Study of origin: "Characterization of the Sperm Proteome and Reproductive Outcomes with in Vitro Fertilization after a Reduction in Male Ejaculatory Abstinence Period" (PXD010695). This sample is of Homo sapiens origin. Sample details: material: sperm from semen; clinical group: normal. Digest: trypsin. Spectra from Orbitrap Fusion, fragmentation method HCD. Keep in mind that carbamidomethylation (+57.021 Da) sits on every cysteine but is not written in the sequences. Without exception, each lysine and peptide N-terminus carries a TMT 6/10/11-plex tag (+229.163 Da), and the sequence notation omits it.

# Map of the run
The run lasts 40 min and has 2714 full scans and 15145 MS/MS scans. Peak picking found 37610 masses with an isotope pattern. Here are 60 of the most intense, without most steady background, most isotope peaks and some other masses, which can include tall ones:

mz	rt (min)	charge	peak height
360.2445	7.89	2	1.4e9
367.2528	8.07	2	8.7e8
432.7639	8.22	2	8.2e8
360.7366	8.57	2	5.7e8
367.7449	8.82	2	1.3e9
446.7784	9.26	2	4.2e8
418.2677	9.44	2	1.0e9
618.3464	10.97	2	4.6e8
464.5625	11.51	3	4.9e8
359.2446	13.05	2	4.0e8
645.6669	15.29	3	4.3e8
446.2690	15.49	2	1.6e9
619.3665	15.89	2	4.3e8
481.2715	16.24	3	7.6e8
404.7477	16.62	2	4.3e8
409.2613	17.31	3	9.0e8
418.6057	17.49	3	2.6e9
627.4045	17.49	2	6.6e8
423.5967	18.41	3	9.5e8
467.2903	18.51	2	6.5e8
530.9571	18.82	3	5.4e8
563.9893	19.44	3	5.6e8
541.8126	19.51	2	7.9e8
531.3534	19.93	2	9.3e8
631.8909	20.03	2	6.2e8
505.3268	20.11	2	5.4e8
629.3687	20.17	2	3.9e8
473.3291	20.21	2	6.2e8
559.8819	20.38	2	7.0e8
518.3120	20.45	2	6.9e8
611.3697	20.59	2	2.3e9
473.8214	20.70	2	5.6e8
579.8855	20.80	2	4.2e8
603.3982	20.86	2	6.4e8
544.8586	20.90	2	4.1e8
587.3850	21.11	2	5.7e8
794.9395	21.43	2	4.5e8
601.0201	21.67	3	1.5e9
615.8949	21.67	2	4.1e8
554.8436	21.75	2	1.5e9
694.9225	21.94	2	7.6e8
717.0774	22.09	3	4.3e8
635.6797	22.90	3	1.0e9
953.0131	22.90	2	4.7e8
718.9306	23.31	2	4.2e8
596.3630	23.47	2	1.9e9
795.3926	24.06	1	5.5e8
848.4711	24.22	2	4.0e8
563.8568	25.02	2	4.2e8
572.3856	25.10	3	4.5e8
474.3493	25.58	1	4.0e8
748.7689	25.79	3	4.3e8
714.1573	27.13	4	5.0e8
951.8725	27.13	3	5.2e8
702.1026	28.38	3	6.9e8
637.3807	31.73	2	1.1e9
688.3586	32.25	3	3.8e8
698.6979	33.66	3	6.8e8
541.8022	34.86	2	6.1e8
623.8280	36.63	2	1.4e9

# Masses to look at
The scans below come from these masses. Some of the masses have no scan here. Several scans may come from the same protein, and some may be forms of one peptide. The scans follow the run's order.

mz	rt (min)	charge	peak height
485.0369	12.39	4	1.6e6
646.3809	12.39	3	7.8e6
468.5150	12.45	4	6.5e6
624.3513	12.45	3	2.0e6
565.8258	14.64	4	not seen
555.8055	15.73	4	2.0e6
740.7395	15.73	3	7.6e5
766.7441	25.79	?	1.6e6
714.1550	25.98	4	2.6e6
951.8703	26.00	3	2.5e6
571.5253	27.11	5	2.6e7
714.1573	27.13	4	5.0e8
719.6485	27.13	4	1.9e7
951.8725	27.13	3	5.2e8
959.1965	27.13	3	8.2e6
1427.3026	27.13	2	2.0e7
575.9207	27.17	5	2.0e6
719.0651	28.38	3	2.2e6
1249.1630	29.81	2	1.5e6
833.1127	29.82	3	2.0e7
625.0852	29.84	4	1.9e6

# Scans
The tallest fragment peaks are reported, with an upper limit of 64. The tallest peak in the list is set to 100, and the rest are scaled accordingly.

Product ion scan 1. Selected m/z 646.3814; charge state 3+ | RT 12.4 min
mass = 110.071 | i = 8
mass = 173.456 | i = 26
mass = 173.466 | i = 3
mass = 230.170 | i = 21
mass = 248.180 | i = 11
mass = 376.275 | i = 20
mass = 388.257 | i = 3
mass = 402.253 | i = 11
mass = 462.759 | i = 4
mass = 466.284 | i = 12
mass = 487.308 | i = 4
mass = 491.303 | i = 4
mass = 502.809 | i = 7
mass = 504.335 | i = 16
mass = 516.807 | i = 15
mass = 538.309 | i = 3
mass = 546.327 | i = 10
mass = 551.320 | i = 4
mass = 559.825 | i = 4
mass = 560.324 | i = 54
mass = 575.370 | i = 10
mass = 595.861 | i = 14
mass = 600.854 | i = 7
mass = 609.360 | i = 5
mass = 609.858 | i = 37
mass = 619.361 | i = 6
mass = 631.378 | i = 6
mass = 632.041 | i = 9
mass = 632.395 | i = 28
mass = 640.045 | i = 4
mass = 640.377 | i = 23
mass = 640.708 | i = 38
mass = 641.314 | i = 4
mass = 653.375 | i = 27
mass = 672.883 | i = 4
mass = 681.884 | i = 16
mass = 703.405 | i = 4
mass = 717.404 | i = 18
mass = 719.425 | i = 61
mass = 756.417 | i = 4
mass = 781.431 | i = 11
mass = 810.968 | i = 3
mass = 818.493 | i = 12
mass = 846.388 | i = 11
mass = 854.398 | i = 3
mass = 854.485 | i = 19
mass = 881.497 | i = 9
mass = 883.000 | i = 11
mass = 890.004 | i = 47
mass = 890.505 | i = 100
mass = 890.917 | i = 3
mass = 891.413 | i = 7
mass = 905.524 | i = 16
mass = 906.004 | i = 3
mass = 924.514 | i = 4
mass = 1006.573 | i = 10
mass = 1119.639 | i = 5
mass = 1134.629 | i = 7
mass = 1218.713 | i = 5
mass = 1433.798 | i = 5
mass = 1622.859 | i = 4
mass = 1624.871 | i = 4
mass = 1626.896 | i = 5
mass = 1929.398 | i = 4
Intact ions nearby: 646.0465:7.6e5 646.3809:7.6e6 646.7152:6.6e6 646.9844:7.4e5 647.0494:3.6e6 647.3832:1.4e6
First choice: SKEQTSVSGAQK [almost certain]
From: Semenogelin-1 (SEMG1, P04279)
Ion assignments: {"230.170": "tag ion", "376.275": "y1", "402.253": "b3^2+", "466.284": "b4^2+", "487.308": "y2-17", "504.335": "y2", "516.807": "b5^2+", "551.320": "b6-18^2+", "560.324": "b6^2+", "575.370": "y3", "600.854": "b7-18^2+", "609.858": "b7^2+", "632.395": "y4", "640.377": "precursor-18^3+", "640.708": "precursor-17^3+", "653.375": "b8^2+", "672.883": "b9-18^2+", "681.884": "b9^2+", "717.404": "b10^2+", "719.425": "y5", "781.431": "b11^2+", "810.968": "y11^2+", "818.493": "y6", "905.524": "y7", "1006.573": "y8", "1119.639": "b6", "1134.629": "y9", "1218.713": "b7", "1433.798": "b10"}

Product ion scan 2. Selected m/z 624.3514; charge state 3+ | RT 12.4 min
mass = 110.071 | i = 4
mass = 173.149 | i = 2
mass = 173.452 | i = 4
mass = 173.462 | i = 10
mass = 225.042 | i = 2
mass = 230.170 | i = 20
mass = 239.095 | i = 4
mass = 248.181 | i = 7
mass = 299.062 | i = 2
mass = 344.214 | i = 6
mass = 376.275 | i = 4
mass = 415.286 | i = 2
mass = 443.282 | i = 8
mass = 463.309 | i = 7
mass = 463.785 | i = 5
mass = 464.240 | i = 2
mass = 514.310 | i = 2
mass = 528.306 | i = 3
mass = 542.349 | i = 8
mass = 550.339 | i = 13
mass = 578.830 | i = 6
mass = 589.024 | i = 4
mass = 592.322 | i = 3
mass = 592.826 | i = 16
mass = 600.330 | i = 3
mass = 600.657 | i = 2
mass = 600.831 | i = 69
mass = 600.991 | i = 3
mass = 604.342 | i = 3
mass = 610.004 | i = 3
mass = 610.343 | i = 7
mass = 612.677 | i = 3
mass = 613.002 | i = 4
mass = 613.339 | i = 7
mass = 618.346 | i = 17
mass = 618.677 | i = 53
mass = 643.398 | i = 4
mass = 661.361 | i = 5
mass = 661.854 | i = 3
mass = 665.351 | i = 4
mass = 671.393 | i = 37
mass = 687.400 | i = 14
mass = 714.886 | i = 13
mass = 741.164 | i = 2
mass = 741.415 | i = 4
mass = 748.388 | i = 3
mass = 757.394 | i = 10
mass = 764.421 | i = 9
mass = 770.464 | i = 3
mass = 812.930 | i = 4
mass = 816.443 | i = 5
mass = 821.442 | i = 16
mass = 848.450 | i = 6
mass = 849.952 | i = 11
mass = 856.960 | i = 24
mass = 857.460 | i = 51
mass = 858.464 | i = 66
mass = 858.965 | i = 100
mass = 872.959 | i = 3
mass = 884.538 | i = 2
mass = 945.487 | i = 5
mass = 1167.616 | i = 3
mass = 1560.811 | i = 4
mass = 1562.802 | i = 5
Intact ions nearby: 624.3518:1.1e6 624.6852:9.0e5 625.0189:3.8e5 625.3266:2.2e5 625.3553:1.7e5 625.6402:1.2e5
First choice: NVVEVREEHSSK [almost certain]
From: Semenogelin-1 (SEMG1, P04279)
Ion assignments: {"110.071": "imm. H", "230.170": "tag ion", "344.214": "b1", "376.275": "y1", "415.286": "a2", "443.282": "b2", "463.309": "y2", "463.785": "b6^2+", "464.240": "y6-18^2+", "528.306": "b7^2+", "542.349": "b3", "550.339": "y3", "592.322": "y8-17^2+", "592.826": "b8^2+", "600.831": "y8^2+", "618.346": "precursor-18^3+", "618.677": "precursor-17^3+", "643.398": "a4", "661.361": "b9^2+", "665.351": "y9^2+", "671.393": "b4", "687.400": "y4", "714.886": "y10^2+", "748.388": "b11^2+", "764.421": "y11^2+", "770.464": "b5", "816.443": "y5", "945.487": "y6", "1167.616": "b8-17"}

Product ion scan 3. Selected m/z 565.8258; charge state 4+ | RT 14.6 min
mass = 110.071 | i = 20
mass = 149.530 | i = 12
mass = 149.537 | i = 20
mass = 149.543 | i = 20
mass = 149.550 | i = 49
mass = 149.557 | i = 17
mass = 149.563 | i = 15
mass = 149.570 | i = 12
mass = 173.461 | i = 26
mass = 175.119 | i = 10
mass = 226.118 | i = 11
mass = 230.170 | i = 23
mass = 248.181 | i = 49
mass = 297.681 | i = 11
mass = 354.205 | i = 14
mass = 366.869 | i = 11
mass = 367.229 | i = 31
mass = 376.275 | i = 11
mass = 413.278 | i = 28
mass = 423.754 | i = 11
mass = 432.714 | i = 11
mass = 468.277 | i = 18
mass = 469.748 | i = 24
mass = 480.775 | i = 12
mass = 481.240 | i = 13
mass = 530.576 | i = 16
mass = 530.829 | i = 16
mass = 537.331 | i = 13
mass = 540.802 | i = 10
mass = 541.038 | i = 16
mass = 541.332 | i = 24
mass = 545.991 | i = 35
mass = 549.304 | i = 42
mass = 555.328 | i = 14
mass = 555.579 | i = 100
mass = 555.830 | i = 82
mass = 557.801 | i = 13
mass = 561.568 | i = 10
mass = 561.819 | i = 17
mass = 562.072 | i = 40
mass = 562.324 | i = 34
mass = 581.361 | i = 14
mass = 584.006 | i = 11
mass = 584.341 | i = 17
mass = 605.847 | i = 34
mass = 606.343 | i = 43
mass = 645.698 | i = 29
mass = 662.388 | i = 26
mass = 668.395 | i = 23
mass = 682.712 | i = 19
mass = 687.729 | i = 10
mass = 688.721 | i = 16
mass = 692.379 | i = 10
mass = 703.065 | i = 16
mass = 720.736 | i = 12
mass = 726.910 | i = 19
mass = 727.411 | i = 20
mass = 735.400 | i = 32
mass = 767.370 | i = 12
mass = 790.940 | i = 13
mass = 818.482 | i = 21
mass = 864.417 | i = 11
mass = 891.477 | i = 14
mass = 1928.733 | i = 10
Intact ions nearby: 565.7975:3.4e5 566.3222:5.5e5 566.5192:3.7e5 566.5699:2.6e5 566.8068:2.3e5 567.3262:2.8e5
First choice: HLGGSQQLLHNKQEGR [almost certain]
From: Semenogelin-1 (SEMG1, P04279)
Ion assignments: {"110.071": "imm. H", "175.119": "y1", "230.170": "tag ion", "297.681": "b4^2+", "367.229": "b1", "423.754": "y5^2+", "480.775": "y6^2+", "537.331": "b3", "549.304": "y7^2+", "561.568": "precursor-17^4+", "561.819": "precursor-17^4+ iso1", "562.072": "precursor-17^4+ iso2", "562.324": "precursor-17^4+ iso3", "605.847": "y8^2+", "606.343": "y8^2+ iso1", "662.388": "y9^2+"}

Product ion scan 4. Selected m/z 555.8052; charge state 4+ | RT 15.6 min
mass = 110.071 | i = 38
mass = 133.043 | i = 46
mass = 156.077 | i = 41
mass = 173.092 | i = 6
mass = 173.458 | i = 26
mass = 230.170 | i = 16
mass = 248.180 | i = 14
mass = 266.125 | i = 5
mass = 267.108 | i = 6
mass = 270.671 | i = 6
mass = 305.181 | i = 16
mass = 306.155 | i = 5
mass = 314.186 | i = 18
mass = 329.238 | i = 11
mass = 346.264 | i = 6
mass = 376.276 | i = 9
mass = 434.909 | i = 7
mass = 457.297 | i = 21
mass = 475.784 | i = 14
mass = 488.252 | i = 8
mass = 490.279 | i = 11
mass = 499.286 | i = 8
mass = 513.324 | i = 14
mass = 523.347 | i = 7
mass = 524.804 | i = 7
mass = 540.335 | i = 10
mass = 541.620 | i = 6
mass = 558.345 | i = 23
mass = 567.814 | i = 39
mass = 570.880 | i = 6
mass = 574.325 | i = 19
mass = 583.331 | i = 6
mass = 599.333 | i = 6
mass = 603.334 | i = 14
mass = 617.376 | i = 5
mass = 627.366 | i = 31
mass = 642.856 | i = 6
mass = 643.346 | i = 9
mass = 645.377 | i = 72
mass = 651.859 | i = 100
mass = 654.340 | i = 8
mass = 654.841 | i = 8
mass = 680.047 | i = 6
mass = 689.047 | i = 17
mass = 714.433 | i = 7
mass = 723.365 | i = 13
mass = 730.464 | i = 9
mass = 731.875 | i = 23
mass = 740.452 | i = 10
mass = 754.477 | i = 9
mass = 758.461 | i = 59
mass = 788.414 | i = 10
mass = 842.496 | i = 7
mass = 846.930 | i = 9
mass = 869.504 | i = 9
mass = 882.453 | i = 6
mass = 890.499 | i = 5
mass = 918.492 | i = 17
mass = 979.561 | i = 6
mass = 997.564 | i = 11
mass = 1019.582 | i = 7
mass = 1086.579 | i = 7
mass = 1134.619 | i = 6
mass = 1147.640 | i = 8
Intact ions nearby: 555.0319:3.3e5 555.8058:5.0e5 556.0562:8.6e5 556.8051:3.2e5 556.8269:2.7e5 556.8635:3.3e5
First choice: VQTSLCPAHQDKLQH [almost certain]
From: Semenogelin-1 (SEMG1, P04279)
Ion assignments: {"110.071": "imm. H", "133.043": "imm. C(cam)", "156.077": "y1", "230.170": "tag ion", "266.125": "y2-18", "267.108": "y2-17", "306.155": "PAH internal", "329.238": "b1", "434.909": "y9^3+", "457.297": "b2", "488.252": "y10^3+", "490.279": "y6-18^2+", "499.286": "y6^2+", "540.335": "b3-18", "558.345": "b3", "567.814": "y7^2+", "603.334": "y8^2+", "627.366": "b4-18", "642.856": "y9-18^2+", "643.346": "y9-17^2+", "645.377": "b4", "651.859": "y9^2+", "689.047": "b14^3+", "714.433": "QDKL internal", "723.365": "y10-17^2+", "730.464": "a5", "731.875": "y10^2+", "740.452": "b5-18", "754.477": "y4", "758.461": "b5", "788.414": "y11^2+", "869.504": "y5", "882.453": "y13^2+", "890.499": "a6", "918.492": "b6", "979.561": "y6-18", "997.564": "y6", "1086.579": "b8", "1134.619": "y7"}

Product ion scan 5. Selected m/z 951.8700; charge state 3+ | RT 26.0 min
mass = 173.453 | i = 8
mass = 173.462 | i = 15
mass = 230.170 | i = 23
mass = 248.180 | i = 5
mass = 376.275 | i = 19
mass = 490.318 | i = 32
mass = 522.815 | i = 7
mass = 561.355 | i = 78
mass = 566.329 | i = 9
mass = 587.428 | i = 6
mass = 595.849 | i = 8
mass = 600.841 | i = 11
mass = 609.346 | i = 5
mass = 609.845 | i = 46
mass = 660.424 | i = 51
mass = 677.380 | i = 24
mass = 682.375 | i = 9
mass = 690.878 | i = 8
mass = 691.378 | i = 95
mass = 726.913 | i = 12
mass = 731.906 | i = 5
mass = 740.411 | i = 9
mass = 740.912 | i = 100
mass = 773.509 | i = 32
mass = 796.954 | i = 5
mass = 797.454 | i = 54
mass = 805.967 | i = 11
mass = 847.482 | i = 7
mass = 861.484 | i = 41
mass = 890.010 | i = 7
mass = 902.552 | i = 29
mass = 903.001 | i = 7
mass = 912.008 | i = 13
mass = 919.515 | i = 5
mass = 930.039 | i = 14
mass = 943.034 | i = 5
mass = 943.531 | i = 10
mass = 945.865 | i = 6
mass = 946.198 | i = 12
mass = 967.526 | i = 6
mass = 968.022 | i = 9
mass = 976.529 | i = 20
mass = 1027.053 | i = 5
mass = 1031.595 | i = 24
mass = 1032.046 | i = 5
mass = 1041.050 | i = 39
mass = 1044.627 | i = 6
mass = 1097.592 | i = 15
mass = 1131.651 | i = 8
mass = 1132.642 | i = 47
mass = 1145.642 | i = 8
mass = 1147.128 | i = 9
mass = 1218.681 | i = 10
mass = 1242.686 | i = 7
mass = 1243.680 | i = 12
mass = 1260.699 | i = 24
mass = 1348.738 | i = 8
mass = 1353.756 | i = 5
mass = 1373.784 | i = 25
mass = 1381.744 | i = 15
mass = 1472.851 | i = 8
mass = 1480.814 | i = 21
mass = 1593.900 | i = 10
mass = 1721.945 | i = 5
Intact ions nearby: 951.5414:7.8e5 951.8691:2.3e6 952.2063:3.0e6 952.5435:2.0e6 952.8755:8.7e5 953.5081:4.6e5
First choice: KQGGSQSSYVLQTEELVANK [almost certain]
From: Semenogelin-1 (SEMG1, P04279)
Ion assignments: {"230.170": "tag ion", "376.275": "y1", "490.318": "y2", "522.815": "b6^2+", "561.355": "y3", "566.329": "b7^2+", "587.428": "b1", "600.841": "b8-18^2+", "609.845": "b8^2+", "660.424": "y4", "682.375": "b9-18^2+", "691.378": "b9^2+", "731.906": "b10-18^2+", "740.912": "b10^2+", "773.509": "y5", "797.454": "b11^2+", "861.484": "b12^2+", "902.552": "y6", "903.001": "b13-18^2+", "912.008": "b13^2+", "945.865": "precursor-18^3+", "946.198": "precursor-17^3+", "967.526": "b14-18^2+", "968.022": "b14-17^2+", "976.529": "b14^2+", "1031.595": "y7", "1032.046": "b15-18^2+", "1041.050": "b15^2+", "1044.627": "b6", "1097.592": "b16^2+", "1131.651": "b7", "1132.642": "y8", "1147.128": "b17^2+", "1218.681": "b8", "1242.686": "y9-18", "1243.680": "y9-17", "1260.699": "y9", "1353.756": "a9", "1373.784": "y10", "1381.744": "b9", "1472.851": "y11", "1480.814": "b10", "1593.900": "b11", "1721.945": "b12"}

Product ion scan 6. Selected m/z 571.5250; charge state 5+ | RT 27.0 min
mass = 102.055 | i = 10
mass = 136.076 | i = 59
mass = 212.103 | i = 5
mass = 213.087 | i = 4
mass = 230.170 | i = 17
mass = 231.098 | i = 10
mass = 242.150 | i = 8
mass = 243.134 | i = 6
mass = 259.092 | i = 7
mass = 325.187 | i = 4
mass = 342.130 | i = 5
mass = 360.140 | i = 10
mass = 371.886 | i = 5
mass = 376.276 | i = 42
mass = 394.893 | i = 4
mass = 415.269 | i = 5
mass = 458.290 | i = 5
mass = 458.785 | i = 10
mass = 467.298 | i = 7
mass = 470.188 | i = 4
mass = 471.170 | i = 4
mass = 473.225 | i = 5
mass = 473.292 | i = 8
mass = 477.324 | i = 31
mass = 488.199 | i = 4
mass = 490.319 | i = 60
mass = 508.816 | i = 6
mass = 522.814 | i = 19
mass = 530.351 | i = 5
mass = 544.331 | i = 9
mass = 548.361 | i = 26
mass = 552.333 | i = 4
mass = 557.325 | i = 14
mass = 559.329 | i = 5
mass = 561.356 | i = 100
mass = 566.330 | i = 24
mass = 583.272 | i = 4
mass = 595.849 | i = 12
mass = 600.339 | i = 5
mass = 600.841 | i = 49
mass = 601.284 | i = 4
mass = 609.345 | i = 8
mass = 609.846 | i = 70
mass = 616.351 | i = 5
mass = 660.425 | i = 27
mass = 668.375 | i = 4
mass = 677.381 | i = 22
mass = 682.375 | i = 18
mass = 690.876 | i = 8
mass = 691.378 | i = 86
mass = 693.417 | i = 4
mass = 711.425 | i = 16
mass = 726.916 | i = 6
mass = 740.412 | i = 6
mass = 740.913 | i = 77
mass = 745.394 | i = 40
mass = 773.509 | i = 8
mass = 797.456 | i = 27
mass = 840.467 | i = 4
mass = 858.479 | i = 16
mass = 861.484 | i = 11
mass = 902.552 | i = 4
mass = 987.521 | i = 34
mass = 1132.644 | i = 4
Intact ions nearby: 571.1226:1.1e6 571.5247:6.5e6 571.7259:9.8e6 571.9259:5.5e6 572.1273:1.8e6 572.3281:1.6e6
The same neutral mass as scan 5, in a different charge state. The peaks in common include that scan's b12^2+, y1, y2, y3, y4, y5, y6 and y8.
First choice: KQGGSQSSYVLQTEELVANK [almost certain]
From: Semenogelin-1 (SEMG1, P04279)
Ion assignments: {"102.055": "imm. E", "136.076": "imm. Y", "213.087": "TE-18 internal", "230.170": "tag ion", "231.098": "TE internal", "242.150": "LQ internal", "243.134": "EL internal", "259.092": "EE internal", "342.130": "TEE-18 internal", "360.140": "TEE internal", "376.276": "y1", "415.269": "b4^2+", "458.785": "b5^2+", "473.225": "TEEL internal", "473.292": "y2-17", "488.199": "QTEE internal", "490.319": "y2", "522.814": "b6^2+", "544.331": "y3-17", "557.325": "b7-18^2+", "561.356": "y3", "566.330": "b7^2+", "600.841": "b8-18^2+", "609.846": "b8^2+", "660.425": "y4", "682.375": "b9-18^2+", "691.378": "b9^2+", "740.913": "b10^2+", "773.509": "y5", "797.456": "b11^2+", "861.484": "b12^2+", "902.552": "y6", "1132.644": "y8"}

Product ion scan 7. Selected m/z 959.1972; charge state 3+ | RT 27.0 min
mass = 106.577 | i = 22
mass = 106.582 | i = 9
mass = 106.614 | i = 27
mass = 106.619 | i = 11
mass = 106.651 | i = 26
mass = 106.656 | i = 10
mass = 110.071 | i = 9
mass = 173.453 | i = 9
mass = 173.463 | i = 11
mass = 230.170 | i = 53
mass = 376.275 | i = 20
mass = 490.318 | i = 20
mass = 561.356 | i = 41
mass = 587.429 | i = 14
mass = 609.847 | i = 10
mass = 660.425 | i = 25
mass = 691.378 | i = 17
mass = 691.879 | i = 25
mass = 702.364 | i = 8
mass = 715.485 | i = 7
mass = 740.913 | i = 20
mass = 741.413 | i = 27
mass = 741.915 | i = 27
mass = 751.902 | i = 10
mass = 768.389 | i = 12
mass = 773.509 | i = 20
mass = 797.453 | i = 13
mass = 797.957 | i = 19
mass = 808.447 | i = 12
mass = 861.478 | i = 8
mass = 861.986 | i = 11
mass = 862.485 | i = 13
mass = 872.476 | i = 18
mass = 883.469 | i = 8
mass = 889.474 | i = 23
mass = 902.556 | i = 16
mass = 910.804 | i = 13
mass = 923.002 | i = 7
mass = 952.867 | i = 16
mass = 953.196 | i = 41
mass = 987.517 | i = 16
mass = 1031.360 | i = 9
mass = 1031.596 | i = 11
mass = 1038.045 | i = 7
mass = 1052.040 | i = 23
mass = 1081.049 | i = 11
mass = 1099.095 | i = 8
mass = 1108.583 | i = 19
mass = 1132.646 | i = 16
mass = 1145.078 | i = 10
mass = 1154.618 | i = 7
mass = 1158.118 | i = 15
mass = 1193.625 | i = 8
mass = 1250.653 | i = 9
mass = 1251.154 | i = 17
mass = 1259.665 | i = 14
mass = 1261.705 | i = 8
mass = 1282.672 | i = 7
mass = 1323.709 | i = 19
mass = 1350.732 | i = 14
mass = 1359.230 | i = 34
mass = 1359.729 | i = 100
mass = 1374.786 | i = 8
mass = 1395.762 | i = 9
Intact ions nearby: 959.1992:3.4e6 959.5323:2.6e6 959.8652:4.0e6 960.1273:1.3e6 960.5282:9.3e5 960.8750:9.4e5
First choice: no peptide assigned

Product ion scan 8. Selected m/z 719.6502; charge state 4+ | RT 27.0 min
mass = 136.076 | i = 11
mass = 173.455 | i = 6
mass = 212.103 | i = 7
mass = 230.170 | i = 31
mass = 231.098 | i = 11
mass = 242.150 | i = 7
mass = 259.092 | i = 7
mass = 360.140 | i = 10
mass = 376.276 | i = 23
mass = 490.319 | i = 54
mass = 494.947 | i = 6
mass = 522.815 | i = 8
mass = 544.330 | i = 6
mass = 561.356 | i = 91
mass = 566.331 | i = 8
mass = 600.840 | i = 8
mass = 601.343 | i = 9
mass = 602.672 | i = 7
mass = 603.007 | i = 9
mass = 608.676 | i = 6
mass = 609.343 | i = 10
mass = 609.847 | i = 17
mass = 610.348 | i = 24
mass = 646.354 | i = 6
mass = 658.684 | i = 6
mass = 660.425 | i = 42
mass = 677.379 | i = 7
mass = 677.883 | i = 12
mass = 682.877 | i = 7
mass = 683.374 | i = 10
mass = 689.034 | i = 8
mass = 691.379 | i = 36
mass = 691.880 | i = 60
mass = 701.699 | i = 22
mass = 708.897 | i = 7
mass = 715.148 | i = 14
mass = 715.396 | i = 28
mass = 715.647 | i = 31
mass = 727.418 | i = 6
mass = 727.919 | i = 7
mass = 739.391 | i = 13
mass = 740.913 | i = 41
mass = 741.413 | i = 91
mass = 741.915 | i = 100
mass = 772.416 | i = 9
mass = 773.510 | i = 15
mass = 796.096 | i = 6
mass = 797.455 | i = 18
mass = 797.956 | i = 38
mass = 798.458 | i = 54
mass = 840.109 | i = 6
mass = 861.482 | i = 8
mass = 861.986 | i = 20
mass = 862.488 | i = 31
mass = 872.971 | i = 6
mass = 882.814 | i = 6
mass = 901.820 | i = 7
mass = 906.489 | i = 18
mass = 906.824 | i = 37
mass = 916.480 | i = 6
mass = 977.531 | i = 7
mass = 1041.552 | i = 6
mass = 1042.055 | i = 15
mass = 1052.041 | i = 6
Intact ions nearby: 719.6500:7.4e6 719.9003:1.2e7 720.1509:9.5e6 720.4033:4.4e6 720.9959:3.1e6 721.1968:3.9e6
Against scan 6, this peptide measures about 21.98 Da heavier. The peaks in common include that scan's b10^2+, b11^2+, b12^2+, y1, y2, y3, y4 and y5.
First choice: KQGGSQSSYVLQTEELVANK with a sodium ion in place of a proton (+21.982 Da) (unlocalised) [highly likely]
From: Semenogelin-1 (SEMG1, P04279)
Ion assignments: {"136.076": "imm. Y", "230.170": "tag ion", "376.276": "y1", "490.319": "y2", "522.815": "b6^2+", "544.330": "y3-17", "561.356": "y3", "566.331": "b7^2+", "600.840": "b8-18^2+", "601.343": "b8-18^2+ iso1", "609.847": "b8^2+", "610.348": "b8^2+ iso1", "660.425": "y4", "691.379": "b9^2+", "691.880": "b9^2+ iso1", "715.148": "precursor-18^4+", "715.396": "precursor-17^4+", "715.647": "precursor-17^4+ iso1", "740.913": "b10^2+", "773.510": "y5", "797.455": "b11^2+", "861.482": "b12^2+", "872.971": "y13^2+", "916.480": "y14^2+", "1052.041": "b15^2+"}

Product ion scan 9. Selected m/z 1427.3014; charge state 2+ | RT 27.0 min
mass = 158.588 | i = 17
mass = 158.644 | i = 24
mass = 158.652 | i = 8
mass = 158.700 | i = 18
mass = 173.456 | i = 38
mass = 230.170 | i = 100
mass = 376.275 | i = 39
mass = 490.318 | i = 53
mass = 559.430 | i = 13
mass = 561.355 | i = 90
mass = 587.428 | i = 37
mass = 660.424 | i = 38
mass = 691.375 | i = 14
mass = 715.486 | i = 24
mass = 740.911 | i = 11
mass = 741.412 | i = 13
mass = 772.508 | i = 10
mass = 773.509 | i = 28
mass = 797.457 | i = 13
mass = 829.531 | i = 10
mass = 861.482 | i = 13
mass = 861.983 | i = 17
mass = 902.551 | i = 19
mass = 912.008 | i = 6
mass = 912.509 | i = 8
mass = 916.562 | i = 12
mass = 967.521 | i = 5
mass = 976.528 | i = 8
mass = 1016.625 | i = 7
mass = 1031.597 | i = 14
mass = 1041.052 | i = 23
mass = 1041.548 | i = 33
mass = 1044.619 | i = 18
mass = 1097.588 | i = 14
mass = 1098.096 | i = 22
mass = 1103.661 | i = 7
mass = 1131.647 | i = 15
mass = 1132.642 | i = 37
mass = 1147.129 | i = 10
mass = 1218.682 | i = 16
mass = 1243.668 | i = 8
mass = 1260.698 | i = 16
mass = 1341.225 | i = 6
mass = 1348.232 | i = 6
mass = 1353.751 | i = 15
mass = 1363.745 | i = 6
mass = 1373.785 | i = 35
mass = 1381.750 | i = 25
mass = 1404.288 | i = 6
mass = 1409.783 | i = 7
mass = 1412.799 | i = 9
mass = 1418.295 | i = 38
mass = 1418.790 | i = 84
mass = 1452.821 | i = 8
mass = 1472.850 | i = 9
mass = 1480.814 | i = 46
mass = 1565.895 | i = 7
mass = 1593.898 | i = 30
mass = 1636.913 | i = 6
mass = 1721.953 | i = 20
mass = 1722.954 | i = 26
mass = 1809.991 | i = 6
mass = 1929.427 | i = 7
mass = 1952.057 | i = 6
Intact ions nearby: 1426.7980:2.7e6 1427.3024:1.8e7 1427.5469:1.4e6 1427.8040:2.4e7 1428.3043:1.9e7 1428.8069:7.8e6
The same neutral mass as scan 5, in a different charge state. The peaks in common include that scan's y4, y5, y6, y7, y8, y9, y10 and y11.
First choice: KQGGSQSSYVLQTEELVANK [almost certain]
From: Semenogelin-1 (SEMG1, P04279)
Ion assignments: {"230.170": "tag ion", "376.275": "y1", "490.318": "y2", "559.430": "a1", "561.355": "y3", "587.428": "b1", "660.424": "y4", "715.486": "b2", "740.911": "b10^2+", "741.412": "b10^2+ iso1", "772.508": "b3", "773.509": "y5", "797.457": "b11^2+", "829.531": "b4", "861.482": "b12^2+", "861.983": "y13^2+", "902.551": "y6", "912.008": "b13^2+", "912.509": "b13^2+ iso1", "916.562": "b5", "967.521": "b14-18^2+", "976.528": "b14^2+", "1016.625": "a6", "1031.597": "y7", "1041.052": "b15^2+", "1041.548": "y17^2+", "1044.619": "b6", "1097.588": "b16^2+", "1098.096": "b16^2+ iso1", "1103.661": "a7", "1131.647": "b7", "1132.642": "y8", "1147.129": "b17^2+", "1218.682": "b8", "1243.668": "y9-17", "1260.698": "y9", "1353.751": "a9", "1363.745": "b9-18", "1373.785": "y10", "1381.750": "b9", "1418.295": "precursor-18^2+", "1418.790": "precursor-17^2+", "1452.821": "a10", "1472.850": "y11", "1480.814": "b10", "1565.895": "a11", "1593.898": "b11", "1721.953": "b12", "1722.954": "y13", "1809.991": "y14", "1952.057": "b14"}

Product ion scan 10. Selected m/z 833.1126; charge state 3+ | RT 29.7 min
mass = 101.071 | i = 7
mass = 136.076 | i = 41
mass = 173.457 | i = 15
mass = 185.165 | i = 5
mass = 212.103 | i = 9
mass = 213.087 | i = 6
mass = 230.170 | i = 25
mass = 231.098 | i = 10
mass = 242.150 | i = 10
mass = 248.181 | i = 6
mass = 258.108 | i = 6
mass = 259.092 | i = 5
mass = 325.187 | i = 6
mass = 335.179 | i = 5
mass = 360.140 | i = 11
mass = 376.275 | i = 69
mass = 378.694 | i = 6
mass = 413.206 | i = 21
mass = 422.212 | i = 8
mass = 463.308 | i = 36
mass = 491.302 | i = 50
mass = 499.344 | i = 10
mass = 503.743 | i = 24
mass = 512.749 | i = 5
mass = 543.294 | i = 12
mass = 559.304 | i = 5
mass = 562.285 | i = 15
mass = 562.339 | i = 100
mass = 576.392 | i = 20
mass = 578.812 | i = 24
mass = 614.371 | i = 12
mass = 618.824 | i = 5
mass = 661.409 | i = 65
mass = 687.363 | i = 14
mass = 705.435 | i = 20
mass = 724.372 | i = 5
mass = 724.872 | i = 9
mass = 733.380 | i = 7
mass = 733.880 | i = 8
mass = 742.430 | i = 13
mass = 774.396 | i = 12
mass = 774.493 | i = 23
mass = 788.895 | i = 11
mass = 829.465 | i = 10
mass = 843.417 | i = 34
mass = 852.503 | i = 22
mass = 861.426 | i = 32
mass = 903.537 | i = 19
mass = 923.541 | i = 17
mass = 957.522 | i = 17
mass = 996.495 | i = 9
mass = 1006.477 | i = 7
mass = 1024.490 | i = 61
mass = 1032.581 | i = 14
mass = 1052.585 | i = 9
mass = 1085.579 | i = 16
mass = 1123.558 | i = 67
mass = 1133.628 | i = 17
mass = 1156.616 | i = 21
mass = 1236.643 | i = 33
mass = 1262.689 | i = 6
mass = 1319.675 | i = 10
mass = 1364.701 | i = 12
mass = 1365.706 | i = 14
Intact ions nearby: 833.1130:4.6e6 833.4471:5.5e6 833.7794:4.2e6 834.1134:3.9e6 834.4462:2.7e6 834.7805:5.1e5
First choice: QGGSQSSYVLQTEELVAN(+0.98)K [almost certain]
From: Semenogelin-1 (SEMG1, P04279)
Ion assignments: {"101.071": "imm. Q", "136.076": "imm. Y", "213.087": "TE-18 internal", "230.170": "tag ion", "231.098": "TE internal", "242.150": "LQ internal", "259.092": "EE internal", "360.140": "TEE internal", "376.275": "y1", "491.302": "y2", "559.304": "b4", "562.339": "y3", "661.409": "y4", "687.363": "b5", "774.396": "b6", "774.493": "y5", "843.417": "b7-18", "861.426": "b7", "903.537": "y6", "996.495": "a8", "1006.477": "b8-18", "1024.490": "b8", "1032.581": "y7", "1123.558": "b9", "1133.628": "y8", "1236.643": "b10", "1364.701": "b11", "1365.706": "b11 iso1"}

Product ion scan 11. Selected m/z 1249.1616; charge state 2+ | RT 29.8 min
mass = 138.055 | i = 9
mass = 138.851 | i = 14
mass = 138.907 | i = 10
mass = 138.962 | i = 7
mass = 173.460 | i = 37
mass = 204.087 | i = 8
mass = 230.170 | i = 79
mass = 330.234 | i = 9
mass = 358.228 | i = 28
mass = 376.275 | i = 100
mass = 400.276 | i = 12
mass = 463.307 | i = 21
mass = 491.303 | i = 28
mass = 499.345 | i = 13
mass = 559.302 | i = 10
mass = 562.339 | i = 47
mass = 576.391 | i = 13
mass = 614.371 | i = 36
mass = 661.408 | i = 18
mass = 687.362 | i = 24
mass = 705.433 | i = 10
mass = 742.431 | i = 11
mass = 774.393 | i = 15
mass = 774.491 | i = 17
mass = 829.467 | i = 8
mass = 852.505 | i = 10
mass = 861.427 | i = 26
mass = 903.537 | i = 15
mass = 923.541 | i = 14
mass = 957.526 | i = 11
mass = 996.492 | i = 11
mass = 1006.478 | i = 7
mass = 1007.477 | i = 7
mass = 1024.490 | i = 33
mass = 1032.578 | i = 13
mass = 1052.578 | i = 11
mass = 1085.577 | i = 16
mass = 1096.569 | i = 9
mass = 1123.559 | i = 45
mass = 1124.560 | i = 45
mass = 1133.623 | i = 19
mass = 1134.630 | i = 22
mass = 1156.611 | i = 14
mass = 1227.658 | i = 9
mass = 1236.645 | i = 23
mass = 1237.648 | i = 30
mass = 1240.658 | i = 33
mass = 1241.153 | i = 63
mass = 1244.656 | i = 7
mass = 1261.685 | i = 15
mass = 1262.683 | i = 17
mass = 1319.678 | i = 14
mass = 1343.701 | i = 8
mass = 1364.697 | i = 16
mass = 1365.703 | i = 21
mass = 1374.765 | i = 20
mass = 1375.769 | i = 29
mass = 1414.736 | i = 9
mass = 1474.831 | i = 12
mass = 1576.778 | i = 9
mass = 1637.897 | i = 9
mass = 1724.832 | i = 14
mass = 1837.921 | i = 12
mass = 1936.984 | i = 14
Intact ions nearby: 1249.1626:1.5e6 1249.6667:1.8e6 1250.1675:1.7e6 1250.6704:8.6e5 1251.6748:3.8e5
Same neutral mass as scan 10, in a different charge state and at about the same time. Recurring here: scan 10's y1, y2, y3, y4, y5, y6, y7 and y8.
First choice: QGGSQSSYVLQTEELVAN(+0.98)K [almost certain]
From: Semenogelin-1 (SEMG1, P04279)
Ion assignments: {"230.170": "tag ion", "330.234": "a1", "358.228": "b1", "376.275": "y1", "491.303": "y2", "559.302": "b4", "562.339": "y3", "661.408": "y4", "687.362": "b5", "774.393": "b6", "774.491": "y5", "861.427": "b7", "903.537": "y6", "996.492": "a8", "1006.478": "b8-18", "1007.477": "b8-18 iso1", "1024.490": "b8", "1032.578": "y7", "1123.559": "b9", "1124.560": "b9 iso1", "1133.623": "y8", "1134.630": "y8 iso1", "1236.645": "b10", "1237.648": "b10 iso1", "1240.658": "precursor-17^2+", "1241.153": "precursor-17^2+ iso1", "1244.656": "y9-17", "1261.685": "y9", "1262.683": "y9 iso1", "1364.697": "b11", "1365.703": "b11 iso1", "1374.765": "y10", "1375.769": "y10 iso1", "1576.778": "b13-18"}

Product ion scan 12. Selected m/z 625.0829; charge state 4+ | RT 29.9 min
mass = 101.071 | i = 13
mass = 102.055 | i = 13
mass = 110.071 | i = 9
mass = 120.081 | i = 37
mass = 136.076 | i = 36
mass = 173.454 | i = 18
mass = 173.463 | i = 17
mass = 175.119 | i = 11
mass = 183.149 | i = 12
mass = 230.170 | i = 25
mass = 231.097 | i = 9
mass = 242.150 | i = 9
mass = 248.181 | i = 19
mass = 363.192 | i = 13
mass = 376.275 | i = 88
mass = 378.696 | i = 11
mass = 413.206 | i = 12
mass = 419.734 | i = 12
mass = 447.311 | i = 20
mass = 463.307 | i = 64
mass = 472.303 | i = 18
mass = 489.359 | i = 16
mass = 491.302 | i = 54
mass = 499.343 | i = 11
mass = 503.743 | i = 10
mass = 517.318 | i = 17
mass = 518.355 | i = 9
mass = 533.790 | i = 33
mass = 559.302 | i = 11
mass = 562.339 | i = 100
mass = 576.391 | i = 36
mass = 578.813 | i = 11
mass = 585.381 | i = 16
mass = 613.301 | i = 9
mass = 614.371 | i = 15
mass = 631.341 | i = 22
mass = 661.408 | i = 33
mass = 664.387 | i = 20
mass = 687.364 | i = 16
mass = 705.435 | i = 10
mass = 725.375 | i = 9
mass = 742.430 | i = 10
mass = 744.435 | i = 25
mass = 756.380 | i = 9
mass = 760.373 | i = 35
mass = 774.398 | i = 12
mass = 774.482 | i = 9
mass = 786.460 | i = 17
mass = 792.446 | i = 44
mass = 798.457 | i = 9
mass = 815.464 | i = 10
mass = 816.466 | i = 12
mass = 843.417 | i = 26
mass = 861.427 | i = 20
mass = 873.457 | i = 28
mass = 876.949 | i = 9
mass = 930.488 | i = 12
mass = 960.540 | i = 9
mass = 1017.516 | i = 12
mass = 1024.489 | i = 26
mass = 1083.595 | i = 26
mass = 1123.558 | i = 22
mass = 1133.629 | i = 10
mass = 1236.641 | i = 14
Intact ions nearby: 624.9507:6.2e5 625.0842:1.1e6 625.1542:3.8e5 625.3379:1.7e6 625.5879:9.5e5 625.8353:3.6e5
The same neutral mass as scan 11, at another charge and at about the same time. Recurring here: scan 11's b8, b9, b10, y1, y2, y3, y4 and y8.
First choice: QGGSQSSYVLQTEELVAN(+0.98)K [almost certain]
From: Semenogelin-1 (SEMG1, P04279)
Ion assignments: {"101.071": "imm. Q", "102.055": "imm. E", "136.076": "imm. Y", "230.170": "tag ion", "376.275": "y1", "491.302": "y2", "559.302": "b4", "562.339": "y3", "631.341": "y9^2+", "661.408": "y4", "687.364": "b5", "756.380": "b6-18", "774.398": "b6", "843.417": "b7-18", "861.427": "b7", "1024.489": "b8", "1123.558": "b9", "1133.629": "y8", "1236.641": "b10"}

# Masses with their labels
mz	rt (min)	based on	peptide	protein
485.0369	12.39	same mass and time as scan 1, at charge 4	SKEQTSVSGAQK	SEMG1
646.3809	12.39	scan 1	SKEQTSVSGAQK	SEMG1
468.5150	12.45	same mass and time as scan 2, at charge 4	NVVEVREEHSSK	SEMG1
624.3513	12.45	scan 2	NVVEVREEHSSK	SEMG1
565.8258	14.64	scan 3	HLGGSQQLLHNKQEGR	SEMG1
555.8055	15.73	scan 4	VQTSLCPAHQDKLQH	SEMG1
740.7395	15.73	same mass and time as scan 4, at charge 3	VQTSLCPAHQDKLQH	SEMG1
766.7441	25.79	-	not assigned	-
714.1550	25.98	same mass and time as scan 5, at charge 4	KQGGSQSSYVLQTEELVANK	SEMG1
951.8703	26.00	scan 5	KQGGSQSSYVLQTEELVANK	SEMG1
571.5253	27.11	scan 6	KQGGSQSSYVLQTEELVANK	SEMG1
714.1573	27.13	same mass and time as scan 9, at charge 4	KQGGSQSSYVLQTEELVANK	SEMG1
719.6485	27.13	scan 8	KQGGSQSSYVLQTEELVANK, carrying a sodium ion in place of a proton (+21.982 Da) at an undetermined site	SEMG1
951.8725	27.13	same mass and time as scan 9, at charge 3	KQGGSQSSYVLQTEELVANK	SEMG1
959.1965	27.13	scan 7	not assigned	-
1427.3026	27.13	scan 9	KQGGSQSSYVLQTEELVANK	SEMG1
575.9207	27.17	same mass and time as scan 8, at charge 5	KQGGSQSSYVLQTEELVANK with a sodium ion in place of a proton (+21.982 Da) (unlocalised)	SEMG1
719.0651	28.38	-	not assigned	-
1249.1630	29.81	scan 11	QGGSQSSYVLQTEELVAN(+0.98)K	SEMG1
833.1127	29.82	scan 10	QGGSQSSYVLQTEELVAN(+0.98)K	SEMG1
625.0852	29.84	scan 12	QGGSQSSYVLQTEELVAN(+0.98)K	SEMG1

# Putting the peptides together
- Scans 1, 2, 3, 4, 5, 6, 8, 9, 10, 11 and 12: 6 peptides of Semenogelin-1 (SEMG1, P04279). These scans cover residues 99-114, 172-183, 186-205 and 222-248 of its 462 residues.